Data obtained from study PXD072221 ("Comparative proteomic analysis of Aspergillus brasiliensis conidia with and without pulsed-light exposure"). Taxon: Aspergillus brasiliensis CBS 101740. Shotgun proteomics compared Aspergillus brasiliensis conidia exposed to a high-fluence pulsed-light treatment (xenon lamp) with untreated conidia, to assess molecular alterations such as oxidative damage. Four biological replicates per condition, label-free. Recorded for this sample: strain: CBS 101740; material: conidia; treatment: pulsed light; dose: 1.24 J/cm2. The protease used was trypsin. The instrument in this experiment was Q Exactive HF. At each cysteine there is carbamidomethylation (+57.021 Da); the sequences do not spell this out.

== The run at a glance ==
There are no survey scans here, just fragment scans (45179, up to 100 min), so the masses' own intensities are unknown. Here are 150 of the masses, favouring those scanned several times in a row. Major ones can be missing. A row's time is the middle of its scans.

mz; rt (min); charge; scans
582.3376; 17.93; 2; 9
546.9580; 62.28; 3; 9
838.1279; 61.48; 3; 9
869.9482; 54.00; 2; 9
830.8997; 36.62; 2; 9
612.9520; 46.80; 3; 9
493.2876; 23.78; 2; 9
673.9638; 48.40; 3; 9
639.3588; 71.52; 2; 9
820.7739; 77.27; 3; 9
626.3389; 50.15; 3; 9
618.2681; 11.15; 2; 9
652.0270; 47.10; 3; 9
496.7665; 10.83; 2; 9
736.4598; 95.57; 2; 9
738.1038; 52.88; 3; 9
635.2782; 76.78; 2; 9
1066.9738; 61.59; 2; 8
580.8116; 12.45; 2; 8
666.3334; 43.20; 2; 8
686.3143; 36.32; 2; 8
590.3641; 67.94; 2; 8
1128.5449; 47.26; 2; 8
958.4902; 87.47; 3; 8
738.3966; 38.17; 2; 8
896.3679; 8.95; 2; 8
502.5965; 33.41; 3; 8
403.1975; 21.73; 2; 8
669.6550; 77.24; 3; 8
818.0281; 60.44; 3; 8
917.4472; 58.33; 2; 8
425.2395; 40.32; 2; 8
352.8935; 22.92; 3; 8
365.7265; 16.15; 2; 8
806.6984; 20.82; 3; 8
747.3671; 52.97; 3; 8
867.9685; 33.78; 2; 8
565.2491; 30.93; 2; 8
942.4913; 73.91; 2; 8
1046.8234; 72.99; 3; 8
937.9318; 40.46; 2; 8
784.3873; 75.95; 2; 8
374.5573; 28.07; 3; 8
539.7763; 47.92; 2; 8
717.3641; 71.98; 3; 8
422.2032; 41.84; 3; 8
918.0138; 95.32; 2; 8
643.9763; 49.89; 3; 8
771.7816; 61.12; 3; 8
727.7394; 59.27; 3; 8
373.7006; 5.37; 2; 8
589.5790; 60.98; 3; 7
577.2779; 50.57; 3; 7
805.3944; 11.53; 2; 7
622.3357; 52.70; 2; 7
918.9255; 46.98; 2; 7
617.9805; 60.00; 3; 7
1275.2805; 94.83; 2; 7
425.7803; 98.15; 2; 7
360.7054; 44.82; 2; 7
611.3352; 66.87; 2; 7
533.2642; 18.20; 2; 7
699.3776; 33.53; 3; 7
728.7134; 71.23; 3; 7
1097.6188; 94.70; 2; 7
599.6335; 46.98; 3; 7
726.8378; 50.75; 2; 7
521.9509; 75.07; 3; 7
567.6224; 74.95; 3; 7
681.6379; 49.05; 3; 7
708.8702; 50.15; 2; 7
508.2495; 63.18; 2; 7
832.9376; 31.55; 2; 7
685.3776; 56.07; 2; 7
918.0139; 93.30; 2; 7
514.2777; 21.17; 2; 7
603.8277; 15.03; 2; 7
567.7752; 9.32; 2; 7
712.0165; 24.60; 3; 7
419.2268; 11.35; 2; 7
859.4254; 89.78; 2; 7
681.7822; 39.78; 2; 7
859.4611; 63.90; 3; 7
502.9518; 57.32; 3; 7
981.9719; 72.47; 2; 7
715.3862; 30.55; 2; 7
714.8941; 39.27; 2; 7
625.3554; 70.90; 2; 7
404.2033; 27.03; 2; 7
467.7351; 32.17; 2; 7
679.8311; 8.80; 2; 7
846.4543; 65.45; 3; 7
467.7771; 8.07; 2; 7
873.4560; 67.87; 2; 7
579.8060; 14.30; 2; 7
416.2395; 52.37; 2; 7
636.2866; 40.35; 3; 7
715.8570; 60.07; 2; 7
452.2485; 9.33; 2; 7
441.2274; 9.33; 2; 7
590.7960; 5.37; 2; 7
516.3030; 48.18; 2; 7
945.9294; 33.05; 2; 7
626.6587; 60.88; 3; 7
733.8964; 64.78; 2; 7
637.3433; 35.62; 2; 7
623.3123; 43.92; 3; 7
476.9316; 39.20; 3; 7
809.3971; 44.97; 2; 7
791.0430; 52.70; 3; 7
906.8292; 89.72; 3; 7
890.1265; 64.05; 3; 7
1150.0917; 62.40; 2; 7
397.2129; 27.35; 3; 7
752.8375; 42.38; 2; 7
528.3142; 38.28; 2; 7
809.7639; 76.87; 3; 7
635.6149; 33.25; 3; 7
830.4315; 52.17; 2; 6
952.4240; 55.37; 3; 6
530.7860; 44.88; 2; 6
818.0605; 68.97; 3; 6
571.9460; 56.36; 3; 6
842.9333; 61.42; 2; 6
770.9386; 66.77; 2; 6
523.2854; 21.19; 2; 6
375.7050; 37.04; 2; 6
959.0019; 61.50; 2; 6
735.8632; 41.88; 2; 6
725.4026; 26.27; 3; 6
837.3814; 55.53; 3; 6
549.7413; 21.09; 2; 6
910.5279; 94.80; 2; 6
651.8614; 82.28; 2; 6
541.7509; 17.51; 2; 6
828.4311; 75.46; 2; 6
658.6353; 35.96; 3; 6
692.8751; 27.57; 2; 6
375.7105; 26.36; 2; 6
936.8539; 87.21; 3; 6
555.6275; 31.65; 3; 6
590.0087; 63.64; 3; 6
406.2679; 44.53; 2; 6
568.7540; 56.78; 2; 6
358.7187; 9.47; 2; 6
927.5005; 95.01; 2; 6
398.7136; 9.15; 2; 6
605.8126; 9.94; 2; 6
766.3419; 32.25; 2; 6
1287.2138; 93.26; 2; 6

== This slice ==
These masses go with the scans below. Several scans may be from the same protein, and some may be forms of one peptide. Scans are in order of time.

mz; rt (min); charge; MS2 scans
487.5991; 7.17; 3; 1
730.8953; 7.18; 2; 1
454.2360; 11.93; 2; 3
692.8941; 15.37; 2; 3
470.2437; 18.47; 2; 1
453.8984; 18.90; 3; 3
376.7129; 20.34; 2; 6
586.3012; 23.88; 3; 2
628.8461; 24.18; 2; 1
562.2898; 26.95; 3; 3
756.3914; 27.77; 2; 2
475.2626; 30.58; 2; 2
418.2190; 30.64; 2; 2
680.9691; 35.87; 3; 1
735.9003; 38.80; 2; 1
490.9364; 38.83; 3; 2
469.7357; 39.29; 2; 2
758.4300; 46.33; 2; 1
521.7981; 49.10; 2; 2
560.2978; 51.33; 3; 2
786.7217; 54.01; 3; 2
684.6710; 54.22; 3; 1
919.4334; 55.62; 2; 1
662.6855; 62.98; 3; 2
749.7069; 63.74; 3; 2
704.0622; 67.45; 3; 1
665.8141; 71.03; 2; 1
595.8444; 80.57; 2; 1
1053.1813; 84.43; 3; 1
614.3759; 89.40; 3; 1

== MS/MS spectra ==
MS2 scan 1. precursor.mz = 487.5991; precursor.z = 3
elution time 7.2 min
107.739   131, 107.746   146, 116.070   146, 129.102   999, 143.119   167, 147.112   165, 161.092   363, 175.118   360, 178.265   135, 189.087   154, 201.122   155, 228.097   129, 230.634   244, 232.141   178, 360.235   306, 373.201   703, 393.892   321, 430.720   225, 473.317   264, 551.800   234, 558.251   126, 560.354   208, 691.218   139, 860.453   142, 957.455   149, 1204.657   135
Best candidate: TSGLKNANDSLKGR
Confidence in the match: 99%
Also possible: none
Source protein: Small ribosomal subunit protein eS1 (RPS1, A0A1L9UAU6)
Identified fragments: a2 (161.092), y1 (175.118), b2 (189.087), b3-H2O (228.097), y2 (232.141), y3 (360.235), y4 (473.317), y10++ (551.800), y5 (560.354), y8 (860.453)

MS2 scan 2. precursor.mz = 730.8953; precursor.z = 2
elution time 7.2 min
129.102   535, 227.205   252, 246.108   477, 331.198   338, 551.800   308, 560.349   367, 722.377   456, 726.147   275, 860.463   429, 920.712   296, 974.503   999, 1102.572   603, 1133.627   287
The same neutral mass as scan 1, at another charge and at about the same time. The peaks in common include scan 1's y5, y8 and y10++.
Best candidate: TSGLKNANDSLKGR
Confidence in the match: 90%
Also possible: none
Source protein: Small ribosomal subunit protein eS1 (RPS1, A0A1L9UAU6)
Identified fragments: b3 (246.108), y10++ (551.800), y5 (560.349), precursor-NH3++ (722.377), y8 (860.463), y9 (974.503)

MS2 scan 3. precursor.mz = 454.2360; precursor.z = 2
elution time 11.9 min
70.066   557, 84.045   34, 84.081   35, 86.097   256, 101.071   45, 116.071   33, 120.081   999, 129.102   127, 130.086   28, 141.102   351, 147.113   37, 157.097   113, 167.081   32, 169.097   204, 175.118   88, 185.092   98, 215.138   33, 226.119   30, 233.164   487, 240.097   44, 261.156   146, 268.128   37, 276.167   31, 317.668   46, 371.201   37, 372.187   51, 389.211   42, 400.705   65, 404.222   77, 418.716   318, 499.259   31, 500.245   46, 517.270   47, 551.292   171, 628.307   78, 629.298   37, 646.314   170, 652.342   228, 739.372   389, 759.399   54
Best candidate: APSTFQTR
Confidence in the match: 99%
Also possible: none
Source protein: Small ribosomal subunit protein eS1 (RPS1, A0A1L9UAU6)
Identified fragments: imm. P (70.066), imm. Q-NH3 (84.045), imm. Q (101.071), imm. F (120.081), a2 (141.102), int(PS-CO) (157.097), int(PS-H2O) (167.081), b2 (169.097), y1 (175.118), int(PS) (185.092), y2 (276.167), y5-H2O++ (317.668), y3 (404.222), y7++ (418.716), y4 (551.292), y5 (652.342), y6 (739.372)
Another precursor seems to contribute: FLEQQNK/2 at m/z 453.74, with y1 (147.113), y2 (261.156), y3 (389.211), y4 (517.270), b5 (646.314), y6 (759.399)

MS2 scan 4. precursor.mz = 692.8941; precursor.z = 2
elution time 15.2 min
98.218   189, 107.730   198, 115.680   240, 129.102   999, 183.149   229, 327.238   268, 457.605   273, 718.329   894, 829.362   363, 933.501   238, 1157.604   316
Best candidate: KVVIVQPNDTGSK
Confidence in the match: 90%
Also possible: none
Source protein: 60S ribosomal protein L27 (ASPBRDRAFT_31532, A0A1L9UG51)
Identified fragments: y1-H2O (129.102), b3 (327.238), y7 (718.329), y8-NH3 (829.362), y11 (1157.604)

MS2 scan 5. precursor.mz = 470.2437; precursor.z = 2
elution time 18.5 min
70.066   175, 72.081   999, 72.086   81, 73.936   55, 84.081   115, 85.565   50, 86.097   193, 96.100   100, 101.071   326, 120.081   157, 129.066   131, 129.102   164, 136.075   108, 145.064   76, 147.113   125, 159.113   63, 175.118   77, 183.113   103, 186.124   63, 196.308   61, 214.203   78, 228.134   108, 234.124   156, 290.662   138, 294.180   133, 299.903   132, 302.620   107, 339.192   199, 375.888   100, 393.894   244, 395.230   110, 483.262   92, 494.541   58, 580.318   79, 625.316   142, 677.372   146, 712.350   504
Best candidate: GAVSTETFK
Confidence in the match: 99%
Also possible: none
Source protein: 60S ribosomal protein L27 (ASPBRDRAFT_31532, A0A1L9UG51)
Identified fragments: imm. V (72.081), imm. K-NH3 (84.081), a2 (101.071), imm. F (120.081), b2 (129.066), y1-H2O (129.102), y1 (147.113), b3 (228.134), y2 (294.180), y3 (395.230), y5 (625.316), y6 (712.350)

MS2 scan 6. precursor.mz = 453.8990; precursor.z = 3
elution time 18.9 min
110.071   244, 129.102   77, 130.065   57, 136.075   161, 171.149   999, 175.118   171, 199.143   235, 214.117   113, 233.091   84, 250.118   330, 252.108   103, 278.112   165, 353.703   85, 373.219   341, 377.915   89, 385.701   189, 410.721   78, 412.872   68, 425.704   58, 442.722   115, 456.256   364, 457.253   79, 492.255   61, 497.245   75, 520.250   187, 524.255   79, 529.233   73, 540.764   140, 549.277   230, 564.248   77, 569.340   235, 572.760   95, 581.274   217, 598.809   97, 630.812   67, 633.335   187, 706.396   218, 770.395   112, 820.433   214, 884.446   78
Best candidate: VVNYNHLM[+15.9949]PTR
Confidence in the match: 99%
Also possible: none
Source protein: 60S ribosomal protein L27 (ASPBRDRAFT_31532, A0A1L9UG51)
Identified fragments: imm. H (110.071), imm. Y (136.075), a2 (171.149), y1 (175.118), b2 (199.143), int(VN) (214.117), int(NY-CO) (250.118), int(NH) (252.108), int(NY) (278.112), y6-CH4SO++ (353.703), y3 (373.219), y6++ (385.701), y7-CH4SO++ (410.721), y7++ (442.722), y4-CH4SO (456.256), y8-CH4SO++ (492.255), y4 (520.250), y8++ (524.255), y9-CH4SO++ (549.277), y5-CH4SO (569.340), y9-NH3++ (572.760), y9++ (581.274), y10-CH4SO++ (598.809), y10++ (630.812), y5 (633.335), y6-CH4SO (706.396), y6 (770.395), y7 (884.446)

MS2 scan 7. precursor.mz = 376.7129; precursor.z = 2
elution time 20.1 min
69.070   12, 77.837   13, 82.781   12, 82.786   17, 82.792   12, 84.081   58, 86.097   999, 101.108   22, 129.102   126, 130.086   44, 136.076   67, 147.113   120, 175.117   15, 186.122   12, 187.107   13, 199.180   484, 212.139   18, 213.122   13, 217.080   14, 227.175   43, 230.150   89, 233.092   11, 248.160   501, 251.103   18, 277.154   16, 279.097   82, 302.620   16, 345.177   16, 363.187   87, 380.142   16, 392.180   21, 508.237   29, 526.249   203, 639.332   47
Best candidate: none found

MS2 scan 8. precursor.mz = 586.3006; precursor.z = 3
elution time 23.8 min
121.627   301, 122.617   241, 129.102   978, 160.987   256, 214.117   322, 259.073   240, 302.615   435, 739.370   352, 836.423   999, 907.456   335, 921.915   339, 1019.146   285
Best candidate: KDEYSVKAPSTFQTR
Confidence in the match: 60%
Also possible: none
Source protein: Small ribosomal subunit protein eS1 (RPS1, A0A1L9UAU6), if the peptide is right
Identified fragments: y6 (739.370), y7 (836.423), y8 (907.456)

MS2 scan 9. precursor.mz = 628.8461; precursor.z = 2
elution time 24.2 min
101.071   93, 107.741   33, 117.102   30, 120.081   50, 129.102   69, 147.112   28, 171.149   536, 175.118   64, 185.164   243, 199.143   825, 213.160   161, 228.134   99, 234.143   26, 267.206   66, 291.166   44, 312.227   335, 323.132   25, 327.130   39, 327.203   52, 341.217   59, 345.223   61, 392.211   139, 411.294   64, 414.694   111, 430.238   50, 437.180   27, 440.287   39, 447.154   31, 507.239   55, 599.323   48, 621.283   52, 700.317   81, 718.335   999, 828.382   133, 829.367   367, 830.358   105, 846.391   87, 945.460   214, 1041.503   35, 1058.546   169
Best candidate: VVIVQPNDTGSK
Confidence in the match: 99%
Also possible: none
Source protein: 60S ribosomal protein L27 (ASPBRDRAFT_31532, A0A1L9UG51)
Identified fragments: imm. Q (101.071), y1-H2O (129.102), y1 (147.112), a2 (171.149), int(VI-CO) (185.164), b2 (199.143), int(VI) (213.160), int(VQ) (228.134), y2 (234.143), y3 (291.166), b3 (312.227), int(PND) (327.130), int(IVQ) (341.217), y4 (392.211), b4 (411.294), y8-H2O++ (414.694), int(VIVQ) (440.287), y5 (507.239), y6 (621.283), y7-H2O (700.317), y7 (718.335), y8-H2O (828.382), y8-NH3 (829.367), y8 (846.391), y9 (945.460), y10 (1058.546)

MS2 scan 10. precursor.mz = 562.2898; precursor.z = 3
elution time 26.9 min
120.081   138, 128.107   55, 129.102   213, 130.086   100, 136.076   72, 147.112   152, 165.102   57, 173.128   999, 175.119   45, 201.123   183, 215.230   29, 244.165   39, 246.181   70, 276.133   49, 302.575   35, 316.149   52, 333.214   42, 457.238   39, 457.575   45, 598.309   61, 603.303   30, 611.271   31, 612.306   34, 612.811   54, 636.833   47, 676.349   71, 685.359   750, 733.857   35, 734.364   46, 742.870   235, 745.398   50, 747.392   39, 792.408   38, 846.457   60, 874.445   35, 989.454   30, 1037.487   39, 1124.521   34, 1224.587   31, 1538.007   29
Best candidate: TVDPFTRKDEYSVK
Confidence in the match: 99%
Also possible: none
Source protein: Small ribosomal subunit protein eS1 (RPS1, A0A1L9UAU6)
Identified fragments: imm. F (120.081), y1-H2O (129.102), y1-NH3 (130.086), imm. Y (136.076), y1 (147.112), a2 (173.128), b2 (201.123), y2 (246.181), b3 (316.149), y3 (333.214), y11+++ (457.238), y11+++ M+1 (457.575), y10++ (636.833), y11-H2O++ (676.349), y11++ (685.359), y12-H2O++ (733.857), y12-NH3++ (734.364), y12++ (742.870), int(PFTRKD) (745.398), y13++ (792.408)

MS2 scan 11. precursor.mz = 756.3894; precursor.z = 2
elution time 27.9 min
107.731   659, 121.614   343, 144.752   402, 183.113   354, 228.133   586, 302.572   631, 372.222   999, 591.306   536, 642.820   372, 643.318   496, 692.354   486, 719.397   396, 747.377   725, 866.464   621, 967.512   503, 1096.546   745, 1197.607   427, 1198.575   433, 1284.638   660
Relative to scan 5, this peptide measures about 572.29 Da heavier. The peaks in common include that scan's b3. Moved by the same mass: that scan's y1 to 719.397 (y6 here), y2 to 866.464 (y7 here), y3 to 967.512 (y8 here), y5 to 1197.607 (y10 here), y6 to 1284.638 (y11 here).
Best candidate: GAVSTETFKEVSTR
Confidence in the match: 99%
Also possible: none
Source protein: 60S ribosomal protein L27 (ASPBRDRAFT_31532, A0A1L9UG51)
Identified fragments: b3 (228.133), y5 (591.306), y11++ (642.820), y11++ M+1 (643.318), y12++ (692.354), y6 (719.397), precursor-H2O++ (747.377), y7 (866.464), y8 (967.512), y9 (1096.546), y10 (1197.607), y11 (1284.638)

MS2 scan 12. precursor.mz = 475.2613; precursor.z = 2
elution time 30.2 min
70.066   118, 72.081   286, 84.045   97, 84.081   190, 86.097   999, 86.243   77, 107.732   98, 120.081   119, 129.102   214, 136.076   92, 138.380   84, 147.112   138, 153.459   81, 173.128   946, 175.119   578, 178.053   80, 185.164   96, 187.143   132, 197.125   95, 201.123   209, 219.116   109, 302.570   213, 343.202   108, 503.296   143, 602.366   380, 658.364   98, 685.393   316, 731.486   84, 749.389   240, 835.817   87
Best candidate: SIM[+15.9949]VNITR
Confidence in the match: 95%
Also possible: none
Source protein: Glutamate decarboxylase (ASPBRDRAFT_121266, A0A1L9UNV4)
Identified fragments: imm. V (72.081), imm. L/I (86.097), a2 (173.128), y1 (175.119), b2 (201.123), y4 (503.296), y5 (602.366), y6 (749.389)

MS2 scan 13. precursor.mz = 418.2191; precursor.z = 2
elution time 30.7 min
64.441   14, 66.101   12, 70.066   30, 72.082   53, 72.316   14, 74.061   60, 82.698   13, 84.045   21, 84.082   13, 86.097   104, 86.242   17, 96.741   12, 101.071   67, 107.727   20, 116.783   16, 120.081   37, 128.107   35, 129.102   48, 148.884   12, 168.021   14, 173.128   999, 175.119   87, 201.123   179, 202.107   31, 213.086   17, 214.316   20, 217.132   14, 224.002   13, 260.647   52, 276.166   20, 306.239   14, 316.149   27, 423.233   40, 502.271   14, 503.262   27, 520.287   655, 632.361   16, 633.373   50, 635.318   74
Compared with scan 10, this peptide measures about 849.42 Da lighter. Shared peaks include that scan's b2 and b3. Shifted by that mass, divided by the ion's charge: scan 10's y11++ to 260.647 (y4++ here).
Best candidate: TVDPFTR
Confidence in the match: 99%
Also possible: none
Source protein: Small ribosomal subunit protein eS1 (RPS1, A0A1L9UAU6)
Identified fragments: imm. P (70.066), imm. V (72.082), a1 (74.061), imm. F (120.081), a2 (173.128), y1 (175.119), b2 (201.123), int(DP) (213.086), y4++ (260.647), y2 (276.166), b3 (316.149), y3 (423.233), y4-H2O (502.271), y4-NH3 (503.262), y4 (520.287), y5 (635.318)

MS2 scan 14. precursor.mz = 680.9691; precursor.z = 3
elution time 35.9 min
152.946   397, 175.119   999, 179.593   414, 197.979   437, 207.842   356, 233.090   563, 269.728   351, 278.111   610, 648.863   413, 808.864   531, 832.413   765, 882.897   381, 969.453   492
Best candidate: YNFGGETDTSHATEQLDR
Confidence in the match: 60%
Also possible: none
Source protein: Anoctamin dimerisation domain-containing protein (ASPBRDRAFT_190388, A0A1L9UZG0), if the peptide is right
Identified fragments: y1 (175.119), b2 (278.111), y15++ (808.864), y7 (832.413)

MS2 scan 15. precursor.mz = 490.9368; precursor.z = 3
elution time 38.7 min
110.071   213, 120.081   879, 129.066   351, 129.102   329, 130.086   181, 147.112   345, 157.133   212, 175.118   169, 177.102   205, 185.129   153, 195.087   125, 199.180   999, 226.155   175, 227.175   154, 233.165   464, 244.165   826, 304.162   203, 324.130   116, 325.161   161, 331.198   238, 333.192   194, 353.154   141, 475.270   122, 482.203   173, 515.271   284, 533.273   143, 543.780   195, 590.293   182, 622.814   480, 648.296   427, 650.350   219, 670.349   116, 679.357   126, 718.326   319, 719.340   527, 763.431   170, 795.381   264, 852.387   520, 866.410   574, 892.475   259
Best candidate: LLSAGHE[+14.0157]VTFASPK
Confidence in the match: 65%
Also possible: none
Source protein: D-lactate dehydratase (ASPBRDRAFT_27499, A0A1L9US62), if the peptide is right
Identified fragments: imm. H (110.071), imm. F (120.081), int(AG) (129.066), y1-H2O (129.102), y1-NH3 (130.086), y1 (147.112), int(GH) (195.087), a2 (199.180), y2-H2O (226.155), b2 (227.175), y2 (244.165), y3 (331.198), int(SAGH) (353.154), y9++ (515.271), y10++ (543.780), y12++ (622.814), y6 (650.350), y13-H2O++ (670.349), y13++ (679.357), y8 (892.475)

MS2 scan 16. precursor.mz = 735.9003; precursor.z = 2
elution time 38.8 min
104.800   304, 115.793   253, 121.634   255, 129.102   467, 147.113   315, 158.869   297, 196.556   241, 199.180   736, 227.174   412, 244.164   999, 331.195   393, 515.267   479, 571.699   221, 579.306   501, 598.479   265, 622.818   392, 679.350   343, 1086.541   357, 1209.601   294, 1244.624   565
Best candidate: LLSAGHE[+14.0157]VTFASPK
Confidence in the match: 80%
Also possible: none
Source protein: D-lactate dehydratase (ASPBRDRAFT_27499, A0A1L9US62), if the peptide is right
Identified fragments: y1-H2O (129.102), y1 (147.113), a2 (199.180), b2 (227.174), y2 (244.164), y3 (331.195), y9++ (515.267), y11++ (579.306), y12++ (622.818), y13++ (679.350), y10 (1086.541), y12 (1244.624)

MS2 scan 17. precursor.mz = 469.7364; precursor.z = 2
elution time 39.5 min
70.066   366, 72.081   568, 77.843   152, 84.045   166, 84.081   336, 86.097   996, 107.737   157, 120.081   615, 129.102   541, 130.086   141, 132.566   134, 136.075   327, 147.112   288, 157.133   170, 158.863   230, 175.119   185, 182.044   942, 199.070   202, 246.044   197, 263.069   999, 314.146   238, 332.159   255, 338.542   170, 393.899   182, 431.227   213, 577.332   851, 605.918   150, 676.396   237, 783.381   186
Best candidate: DM[+15.9949]VPSFVK
Confidence in the match: 70%
Also possible: none
Source protein: Phosphatase PP2A regulatory subunit A/Splicing factor 3B subunit 1-like HEAT repeat domain-containing protein (ASPBRDRAFT_31397, A0A1L9UFR0), if the peptide is right
Identified fragments: imm. P (70.066), imm. V (72.081), imm. K-NH3 (84.081), imm. F (120.081), y1-H2O (129.102), y1-NH3 (130.086), y1 (147.112), b2-CH4SO (199.070), b2 (263.069), int(PSF) (332.159), int(VPSF) (431.227), y5 (577.332), y6 (676.396)

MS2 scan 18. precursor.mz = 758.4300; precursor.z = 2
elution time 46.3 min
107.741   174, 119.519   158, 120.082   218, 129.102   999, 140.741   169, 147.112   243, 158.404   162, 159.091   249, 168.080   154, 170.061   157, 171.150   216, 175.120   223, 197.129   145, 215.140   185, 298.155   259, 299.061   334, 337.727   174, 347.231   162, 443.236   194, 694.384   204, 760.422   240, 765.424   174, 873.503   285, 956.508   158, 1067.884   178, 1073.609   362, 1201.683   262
Best candidate: KWQSLIEANVTVK
Confidence in the match: 99%
Also possible: none
Source protein: Small ribosomal subunit protein eS1 (RPS1, A0A1L9UAU6)
Identified fragments: y1-H2O (129.102), y1 (147.112), imm. W (159.091), b2-NH3 (298.155), y3 (347.231), b3 (443.236), y12++ (694.384), y7 (760.422), y8 (873.503), b8 (956.508), y10 (1073.609), y11 (1201.683)

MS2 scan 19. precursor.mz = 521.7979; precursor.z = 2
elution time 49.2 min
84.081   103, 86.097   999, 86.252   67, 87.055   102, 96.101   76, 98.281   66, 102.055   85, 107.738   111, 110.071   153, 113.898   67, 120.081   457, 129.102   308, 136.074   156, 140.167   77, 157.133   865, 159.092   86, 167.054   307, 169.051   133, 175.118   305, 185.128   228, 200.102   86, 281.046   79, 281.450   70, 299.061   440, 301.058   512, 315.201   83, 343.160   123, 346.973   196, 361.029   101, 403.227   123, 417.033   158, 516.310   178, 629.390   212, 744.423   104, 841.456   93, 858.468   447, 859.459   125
Best candidate: AINDLLVER
Confidence in the match: 99%
Also possible: none
Source protein: Glutamate decarboxylase (ASPBRDRAFT_121266, A0A1L9UNV4)
Identified fragments: imm. L/I (86.097), imm. N (87.055), imm. E (102.055), a2 (157.133), y1 (175.118), b2 (185.128), y5++ (315.201), int(IND) (343.160), y3 (403.227), y4 (516.310), y5 (629.390), y6 (744.423), y7 (858.468)

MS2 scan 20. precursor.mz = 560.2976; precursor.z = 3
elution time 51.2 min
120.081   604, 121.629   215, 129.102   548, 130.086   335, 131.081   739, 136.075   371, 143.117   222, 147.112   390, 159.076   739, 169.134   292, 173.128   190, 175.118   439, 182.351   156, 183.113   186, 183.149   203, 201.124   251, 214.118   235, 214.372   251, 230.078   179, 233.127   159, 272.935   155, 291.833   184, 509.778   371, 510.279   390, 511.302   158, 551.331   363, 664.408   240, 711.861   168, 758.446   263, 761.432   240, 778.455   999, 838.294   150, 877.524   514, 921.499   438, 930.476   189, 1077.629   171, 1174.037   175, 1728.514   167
Best candidate: SAVNDDSLVNLTFKR
Confidence in the match: 99%
Also possible: none
Source protein: Ceramide-binding protein SVF1 (ASPBRDRAFT_56258, A0A1L9UFS8)
Identified fragments: imm. F (120.081), a2 (131.081), b2 (159.076), int(SL-CO) (173.128), y1 (175.118), int(SL-H2O) (183.113), int(SL) (201.124), int(VN) (214.118), int(ND) (230.078), y4 (551.331), y5 (664.408), y6-NH3 (761.432), y6 (778.455), y7 (877.524), y9 (1077.629)

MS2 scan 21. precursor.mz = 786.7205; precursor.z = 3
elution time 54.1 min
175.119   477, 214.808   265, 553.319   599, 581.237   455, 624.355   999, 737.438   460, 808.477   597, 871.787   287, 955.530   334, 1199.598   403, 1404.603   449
Best candidate: LPADRDSEQFDEFALAHQLR
Confidence in the match: 90%
Also possible: none
Source protein: Glutamate decarboxylase (ASPBRDRAFT_121266, A0A1L9UNV4)
Identified fragments: y1 (175.119), y5 (624.355), y6 (737.438), y7 (808.477), y8 (955.530), y10 (1199.598)

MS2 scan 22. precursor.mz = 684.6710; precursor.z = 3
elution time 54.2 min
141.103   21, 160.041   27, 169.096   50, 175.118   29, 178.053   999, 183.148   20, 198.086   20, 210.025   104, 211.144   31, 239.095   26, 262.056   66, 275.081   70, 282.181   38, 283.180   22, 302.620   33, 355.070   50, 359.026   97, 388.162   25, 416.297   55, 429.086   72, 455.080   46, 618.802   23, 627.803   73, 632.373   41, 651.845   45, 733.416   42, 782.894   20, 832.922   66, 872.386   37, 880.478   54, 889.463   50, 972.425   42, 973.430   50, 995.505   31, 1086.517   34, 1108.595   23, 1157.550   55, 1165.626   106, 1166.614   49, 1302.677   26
Best candidate: NCLTNFHGLDFTTDKLR
Confidence in the match: 99%
Also possible: none
Source protein: Small ribosomal subunit protein eS1 (RPS1, A0A1L9UAU6)
Identified fragments: y1 (175.118), b2 (275.081), b3 (388.162), y3 (416.297), y5 (632.373), y11++ (651.845), y6 (733.416), y14++ (832.922), y7 (880.478), y15++ (889.463), y8 (995.505), y9 (1108.595), y10 (1165.626), y11 (1302.677)

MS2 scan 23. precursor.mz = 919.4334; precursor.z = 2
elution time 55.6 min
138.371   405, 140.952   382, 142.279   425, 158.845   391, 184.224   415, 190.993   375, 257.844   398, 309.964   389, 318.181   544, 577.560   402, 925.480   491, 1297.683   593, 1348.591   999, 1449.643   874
Best candidate: LFGATSSYDENIYTTR
Confidence in the match: 60%
Also possible: none
Source protein: LsmAD domain-containing protein (ASPBRDRAFT_526563, A0A1L9UR24), if the peptide is right
Identified fragments: b3 (318.181), y11 (1348.591), y12 (1449.643)

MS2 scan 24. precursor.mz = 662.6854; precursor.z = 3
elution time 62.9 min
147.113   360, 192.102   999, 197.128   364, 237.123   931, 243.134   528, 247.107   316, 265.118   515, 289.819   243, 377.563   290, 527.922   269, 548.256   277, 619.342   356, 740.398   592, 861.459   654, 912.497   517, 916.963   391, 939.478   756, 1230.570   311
Best candidate: YTLELEGLKGAVSTETFK
Confidence in the match: 90%
Also possible: none
Source protein: 60S ribosomal protein L27 (ASPBRDRAFT_31532, A0A1L9UG51)
Identified fragments: y1 (147.113), a2 (237.123), int(LE) (243.134), b2-H2O (247.107), b2 (265.118), y12++ (619.342), y9 (939.478)

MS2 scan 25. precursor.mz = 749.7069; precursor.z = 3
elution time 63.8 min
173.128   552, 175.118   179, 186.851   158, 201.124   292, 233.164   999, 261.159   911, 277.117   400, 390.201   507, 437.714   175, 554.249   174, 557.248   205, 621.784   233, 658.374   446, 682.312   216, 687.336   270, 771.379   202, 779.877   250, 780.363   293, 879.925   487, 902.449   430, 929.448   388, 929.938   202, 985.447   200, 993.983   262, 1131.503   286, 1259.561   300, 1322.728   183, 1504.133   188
Best candidate: IFEVSLADLQNDEDHAFRK
Confidence in the match: 90%
Also possible: none
Source protein: Small ribosomal subunit protein eS1 (RPS1, A0A1L9UAU6)
Identified fragments: int(SL-CO) (173.128), int(SL) (201.124), a2 (233.164), b2 (261.159), int(FE) (277.117), b3 (390.201), y9-H2O++ (557.248), y10-NH3++ (621.784), y5 (658.374), y13++ (779.877), y15++ (879.925), y7 (902.449), y16++ (929.448), y17-NH3++ (985.447), y17++ (993.983), y9 (1131.503), y10 (1259.561)

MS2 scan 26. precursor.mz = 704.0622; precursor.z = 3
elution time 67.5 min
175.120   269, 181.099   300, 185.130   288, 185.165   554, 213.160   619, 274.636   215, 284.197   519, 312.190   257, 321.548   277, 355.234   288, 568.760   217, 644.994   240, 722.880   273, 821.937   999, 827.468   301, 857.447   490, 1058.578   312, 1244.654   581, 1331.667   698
Best candidate: VLALAPTLSGELEAEKAELR
Confidence in the match: 90%
Also possible: none
Source protein: hydroxyacid-oxoacid transhydrogenase (ASPBRDRAFT_36950, A0A1L9V163)
Identified fragments: y1 (175.120), int(LA) (185.130), a2 (185.165), b2 (213.160), b3 (284.197), int(PTL) (312.190), y13++ (722.880), y15++ (821.937), y16++ (857.447), y9 (1058.578), y11 (1244.654), y12 (1331.667)

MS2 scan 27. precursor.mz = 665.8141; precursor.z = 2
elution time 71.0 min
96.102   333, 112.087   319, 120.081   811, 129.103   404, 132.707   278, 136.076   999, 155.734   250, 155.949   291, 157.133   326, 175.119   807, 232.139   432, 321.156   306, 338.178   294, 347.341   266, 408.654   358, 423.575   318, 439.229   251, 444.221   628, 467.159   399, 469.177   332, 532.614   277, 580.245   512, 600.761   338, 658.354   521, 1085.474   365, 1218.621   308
Best candidate: KNGGSGMVDFYR
Confidence in the match: 60%
Also possible: none
Source protein: Nuclear speckle splicing regulatory protein 1 N-terminal domain-containing protein (ASPBRDRAFT_85097, A0A1L9U6T2), if the peptide is right
Identified fragments: imm. R-NH3 (112.087), imm. F (120.081), imm. Y (136.076), y1 (175.119), y2-NH3 (321.156), y2 (338.178), b5 (444.221)

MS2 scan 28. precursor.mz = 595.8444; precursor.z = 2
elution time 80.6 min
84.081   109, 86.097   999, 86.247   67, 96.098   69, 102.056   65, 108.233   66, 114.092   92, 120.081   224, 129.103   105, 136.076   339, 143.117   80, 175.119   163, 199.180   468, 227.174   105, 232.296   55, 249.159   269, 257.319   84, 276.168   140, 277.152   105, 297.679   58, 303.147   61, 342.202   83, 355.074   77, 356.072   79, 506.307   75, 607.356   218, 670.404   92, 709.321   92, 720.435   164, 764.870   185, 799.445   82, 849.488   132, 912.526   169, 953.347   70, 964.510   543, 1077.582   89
Best candidate: LLDELTLFAR
Confidence in the match: 99%
Also possible: none
Source protein: ER membrane protein complex subunit 2 (ASPBRDRAFT_162869, A0A1L9U4P4)
Identified fragments: imm. L/I (86.097), imm. E (102.056), imm. F (120.081), y1 (175.119), a2 (199.180), b2 (227.174), b3 (342.202), y4 (506.307), y5 (607.356), y6 (720.435), y7 (849.488), y8 (964.510), y9 (1077.582)

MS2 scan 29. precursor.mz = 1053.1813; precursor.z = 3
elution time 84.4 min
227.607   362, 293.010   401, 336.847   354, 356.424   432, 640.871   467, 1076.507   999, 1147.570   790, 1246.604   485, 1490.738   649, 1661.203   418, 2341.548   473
Best candidate: GIDCPIHVDAASGGFVAPFVAPDLQWDFR
Confidence in the match: 60%
Also possible: none
Source protein: Glutamate decarboxylase (ASPBRDRAFT_121266, A0A1L9UNV4), if the peptide is right
Identified fragments: y8 (1076.507), y9 (1147.570), y10 (1246.604), y12 (1490.738)

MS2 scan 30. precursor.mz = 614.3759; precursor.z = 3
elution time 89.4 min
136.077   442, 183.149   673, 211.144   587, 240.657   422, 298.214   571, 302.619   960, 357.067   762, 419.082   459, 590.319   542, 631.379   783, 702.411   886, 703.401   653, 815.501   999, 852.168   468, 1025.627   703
Best candidate: LAIIEYIPLLASQLGVK
Confidence in the match: 90%
Also possible: none
Source protein: Phosphatase PP2A regulatory subunit A/Splicing factor 3B subunit 1-like HEAT repeat domain-containing protein (ASPBRDRAFT_31397, A0A1L9UFR0)
Identified fragments: imm. Y (136.077), int(IP-CO) (183.149), int(IP) (211.144), b3 (298.214), y6 (631.379), y7 (702.411), b6 (703.401), y8 (815.501), y10 (1025.627)

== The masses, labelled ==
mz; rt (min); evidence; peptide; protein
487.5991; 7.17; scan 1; TSGLKNANDSLKGR; RPS1
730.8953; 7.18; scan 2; TSGLKNANDSLKGR; RPS1
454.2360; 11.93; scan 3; APSTFQTR; RPS1
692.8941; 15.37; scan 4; KVVIVQPNDTGSK; 60S ribosomal protein L27 (A0A1L9UG51)
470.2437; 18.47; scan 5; GAVSTETFK; 60S ribosomal protein L27 (A0A1L9UG51)
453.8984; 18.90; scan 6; VVNYNHLM[+15.9949]PTR; 60S ribosomal protein L27 (A0A1L9UG51)
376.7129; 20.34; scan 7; unknown; -
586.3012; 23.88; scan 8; KDEYSVKAPSTFQTR (uncertain); RPS1, if the peptide is right
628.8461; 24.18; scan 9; VVIVQPNDTGSK; 60S ribosomal protein L27 (A0A1L9UG51)
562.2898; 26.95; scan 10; TVDPFTRKDEYSVK; RPS1
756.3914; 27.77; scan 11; GAVSTETFKEVSTR; 60S ribosomal protein L27 (A0A1L9UG51)
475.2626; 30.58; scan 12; SIM[+15.9949]VNITR; Glutamate decarboxylase (A0A1L9UNV4)
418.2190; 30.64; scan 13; TVDPFTR; RPS1
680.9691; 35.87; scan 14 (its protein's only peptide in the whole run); YNFGGETDTSHATEQLDR (uncertain); Anoctamin dimerisation domain-containing protein (A0A1L9UZG0), if the peptide is right (rests on one peptide)
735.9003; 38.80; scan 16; LLSAGHE[+14.0157]VTFASPK (uncertain); D-lactate dehydratase (A0A1L9US62), if the peptide is right
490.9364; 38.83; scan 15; LLSAGHE[+14.0157]VTFASPK (uncertain); D-lactate dehydratase (A0A1L9US62), if the peptide is right
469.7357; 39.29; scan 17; DM[+15.9949]VPSFVK (uncertain); Phosphatase PP2A regulatory subunit A/Splicing factor 3B subunit 1-like HEAT repeat domain-containing protein (A0A1L9UFR0), if the peptide is right
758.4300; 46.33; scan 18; KWQSLIEANVTVK; RPS1
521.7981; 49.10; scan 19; AINDLLVER; Glutamate decarboxylase (A0A1L9UNV4)
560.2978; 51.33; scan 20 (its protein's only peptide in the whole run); SAVNDDSLVNLTFKR; Ceramide-binding protein SVF1 (A0A1L9UFS8) (rests on one peptide)
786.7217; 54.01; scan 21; LPADRDSEQFDEFALAHQLR; Glutamate decarboxylase (A0A1L9UNV4)
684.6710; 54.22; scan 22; NCLTNFHGLDFTTDKLR; RPS1
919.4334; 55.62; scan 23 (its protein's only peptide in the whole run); LFGATSSYDENIYTTR (uncertain); LsmAD domain-containing protein (A0A1L9UR24), if the peptide is right (rests on one peptide)
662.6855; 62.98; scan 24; YTLELEGLKGAVSTETFK; 60S ribosomal protein L27 (A0A1L9UG51)
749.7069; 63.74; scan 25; IFEVSLADLQNDEDHAFRK; RPS1
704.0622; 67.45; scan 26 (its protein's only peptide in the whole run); VLALAPTLSGELEAEKAELR; hydroxyacid-oxoacid transhydrogenase (A0A1L9V163) (rests on one peptide)
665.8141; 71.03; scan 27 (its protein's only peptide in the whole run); KNGGSGMVDFYR (uncertain); Nuclear speckle splicing regulatory protein 1 N-terminal domain-containing protein (A0A1L9U6T2), if the peptide is right (rests on one peptide)
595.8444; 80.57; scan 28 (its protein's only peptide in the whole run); LLDELTLFAR; ER membrane protein complex subunit 2 (A0A1L9U4P4) (rests on one peptide)
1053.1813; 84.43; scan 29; GIDCPIHVDAASGGFVAPFVAPDLQWDFR (uncertain); Glutamate decarboxylase (A0A1L9UNV4), if the peptide is right
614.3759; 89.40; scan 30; LAIIEYIPLLASQLGVK; Phosphatase PP2A regulatory subunit A/Splicing factor 3B subunit 1-like HEAT repeat domain-containing protein (A0A1L9UFR0)

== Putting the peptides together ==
- Scans 1, 2, 3, 10, 13, 18, 22 and 25: 7 peptides of Small ribosomal subunit protein eS1 (RPS1, A0A1L9UAU6). These scans cover residues 20-41, 51-83, 95-111 and 116-128 of its 256 residues. Scan 8 may belong here too.
- Scans 4, 5, 6, 9, 11 and 24: 6 peptides of 60S ribosomal protein L27 (ASPBRDRAFT_31532, A0A1L9UG51). These scans cover residues 18-30 and 70-103 of its 132 residues.
- Scans 12, 19 and 21: 3 peptides of Glutamate decarboxylase (ASPBRDRAFT_121266, A0A1L9UNV4). These scans cover residues 244-252, 359-366 and 398-417 of its 515 residues. Scan 29 may belong here too.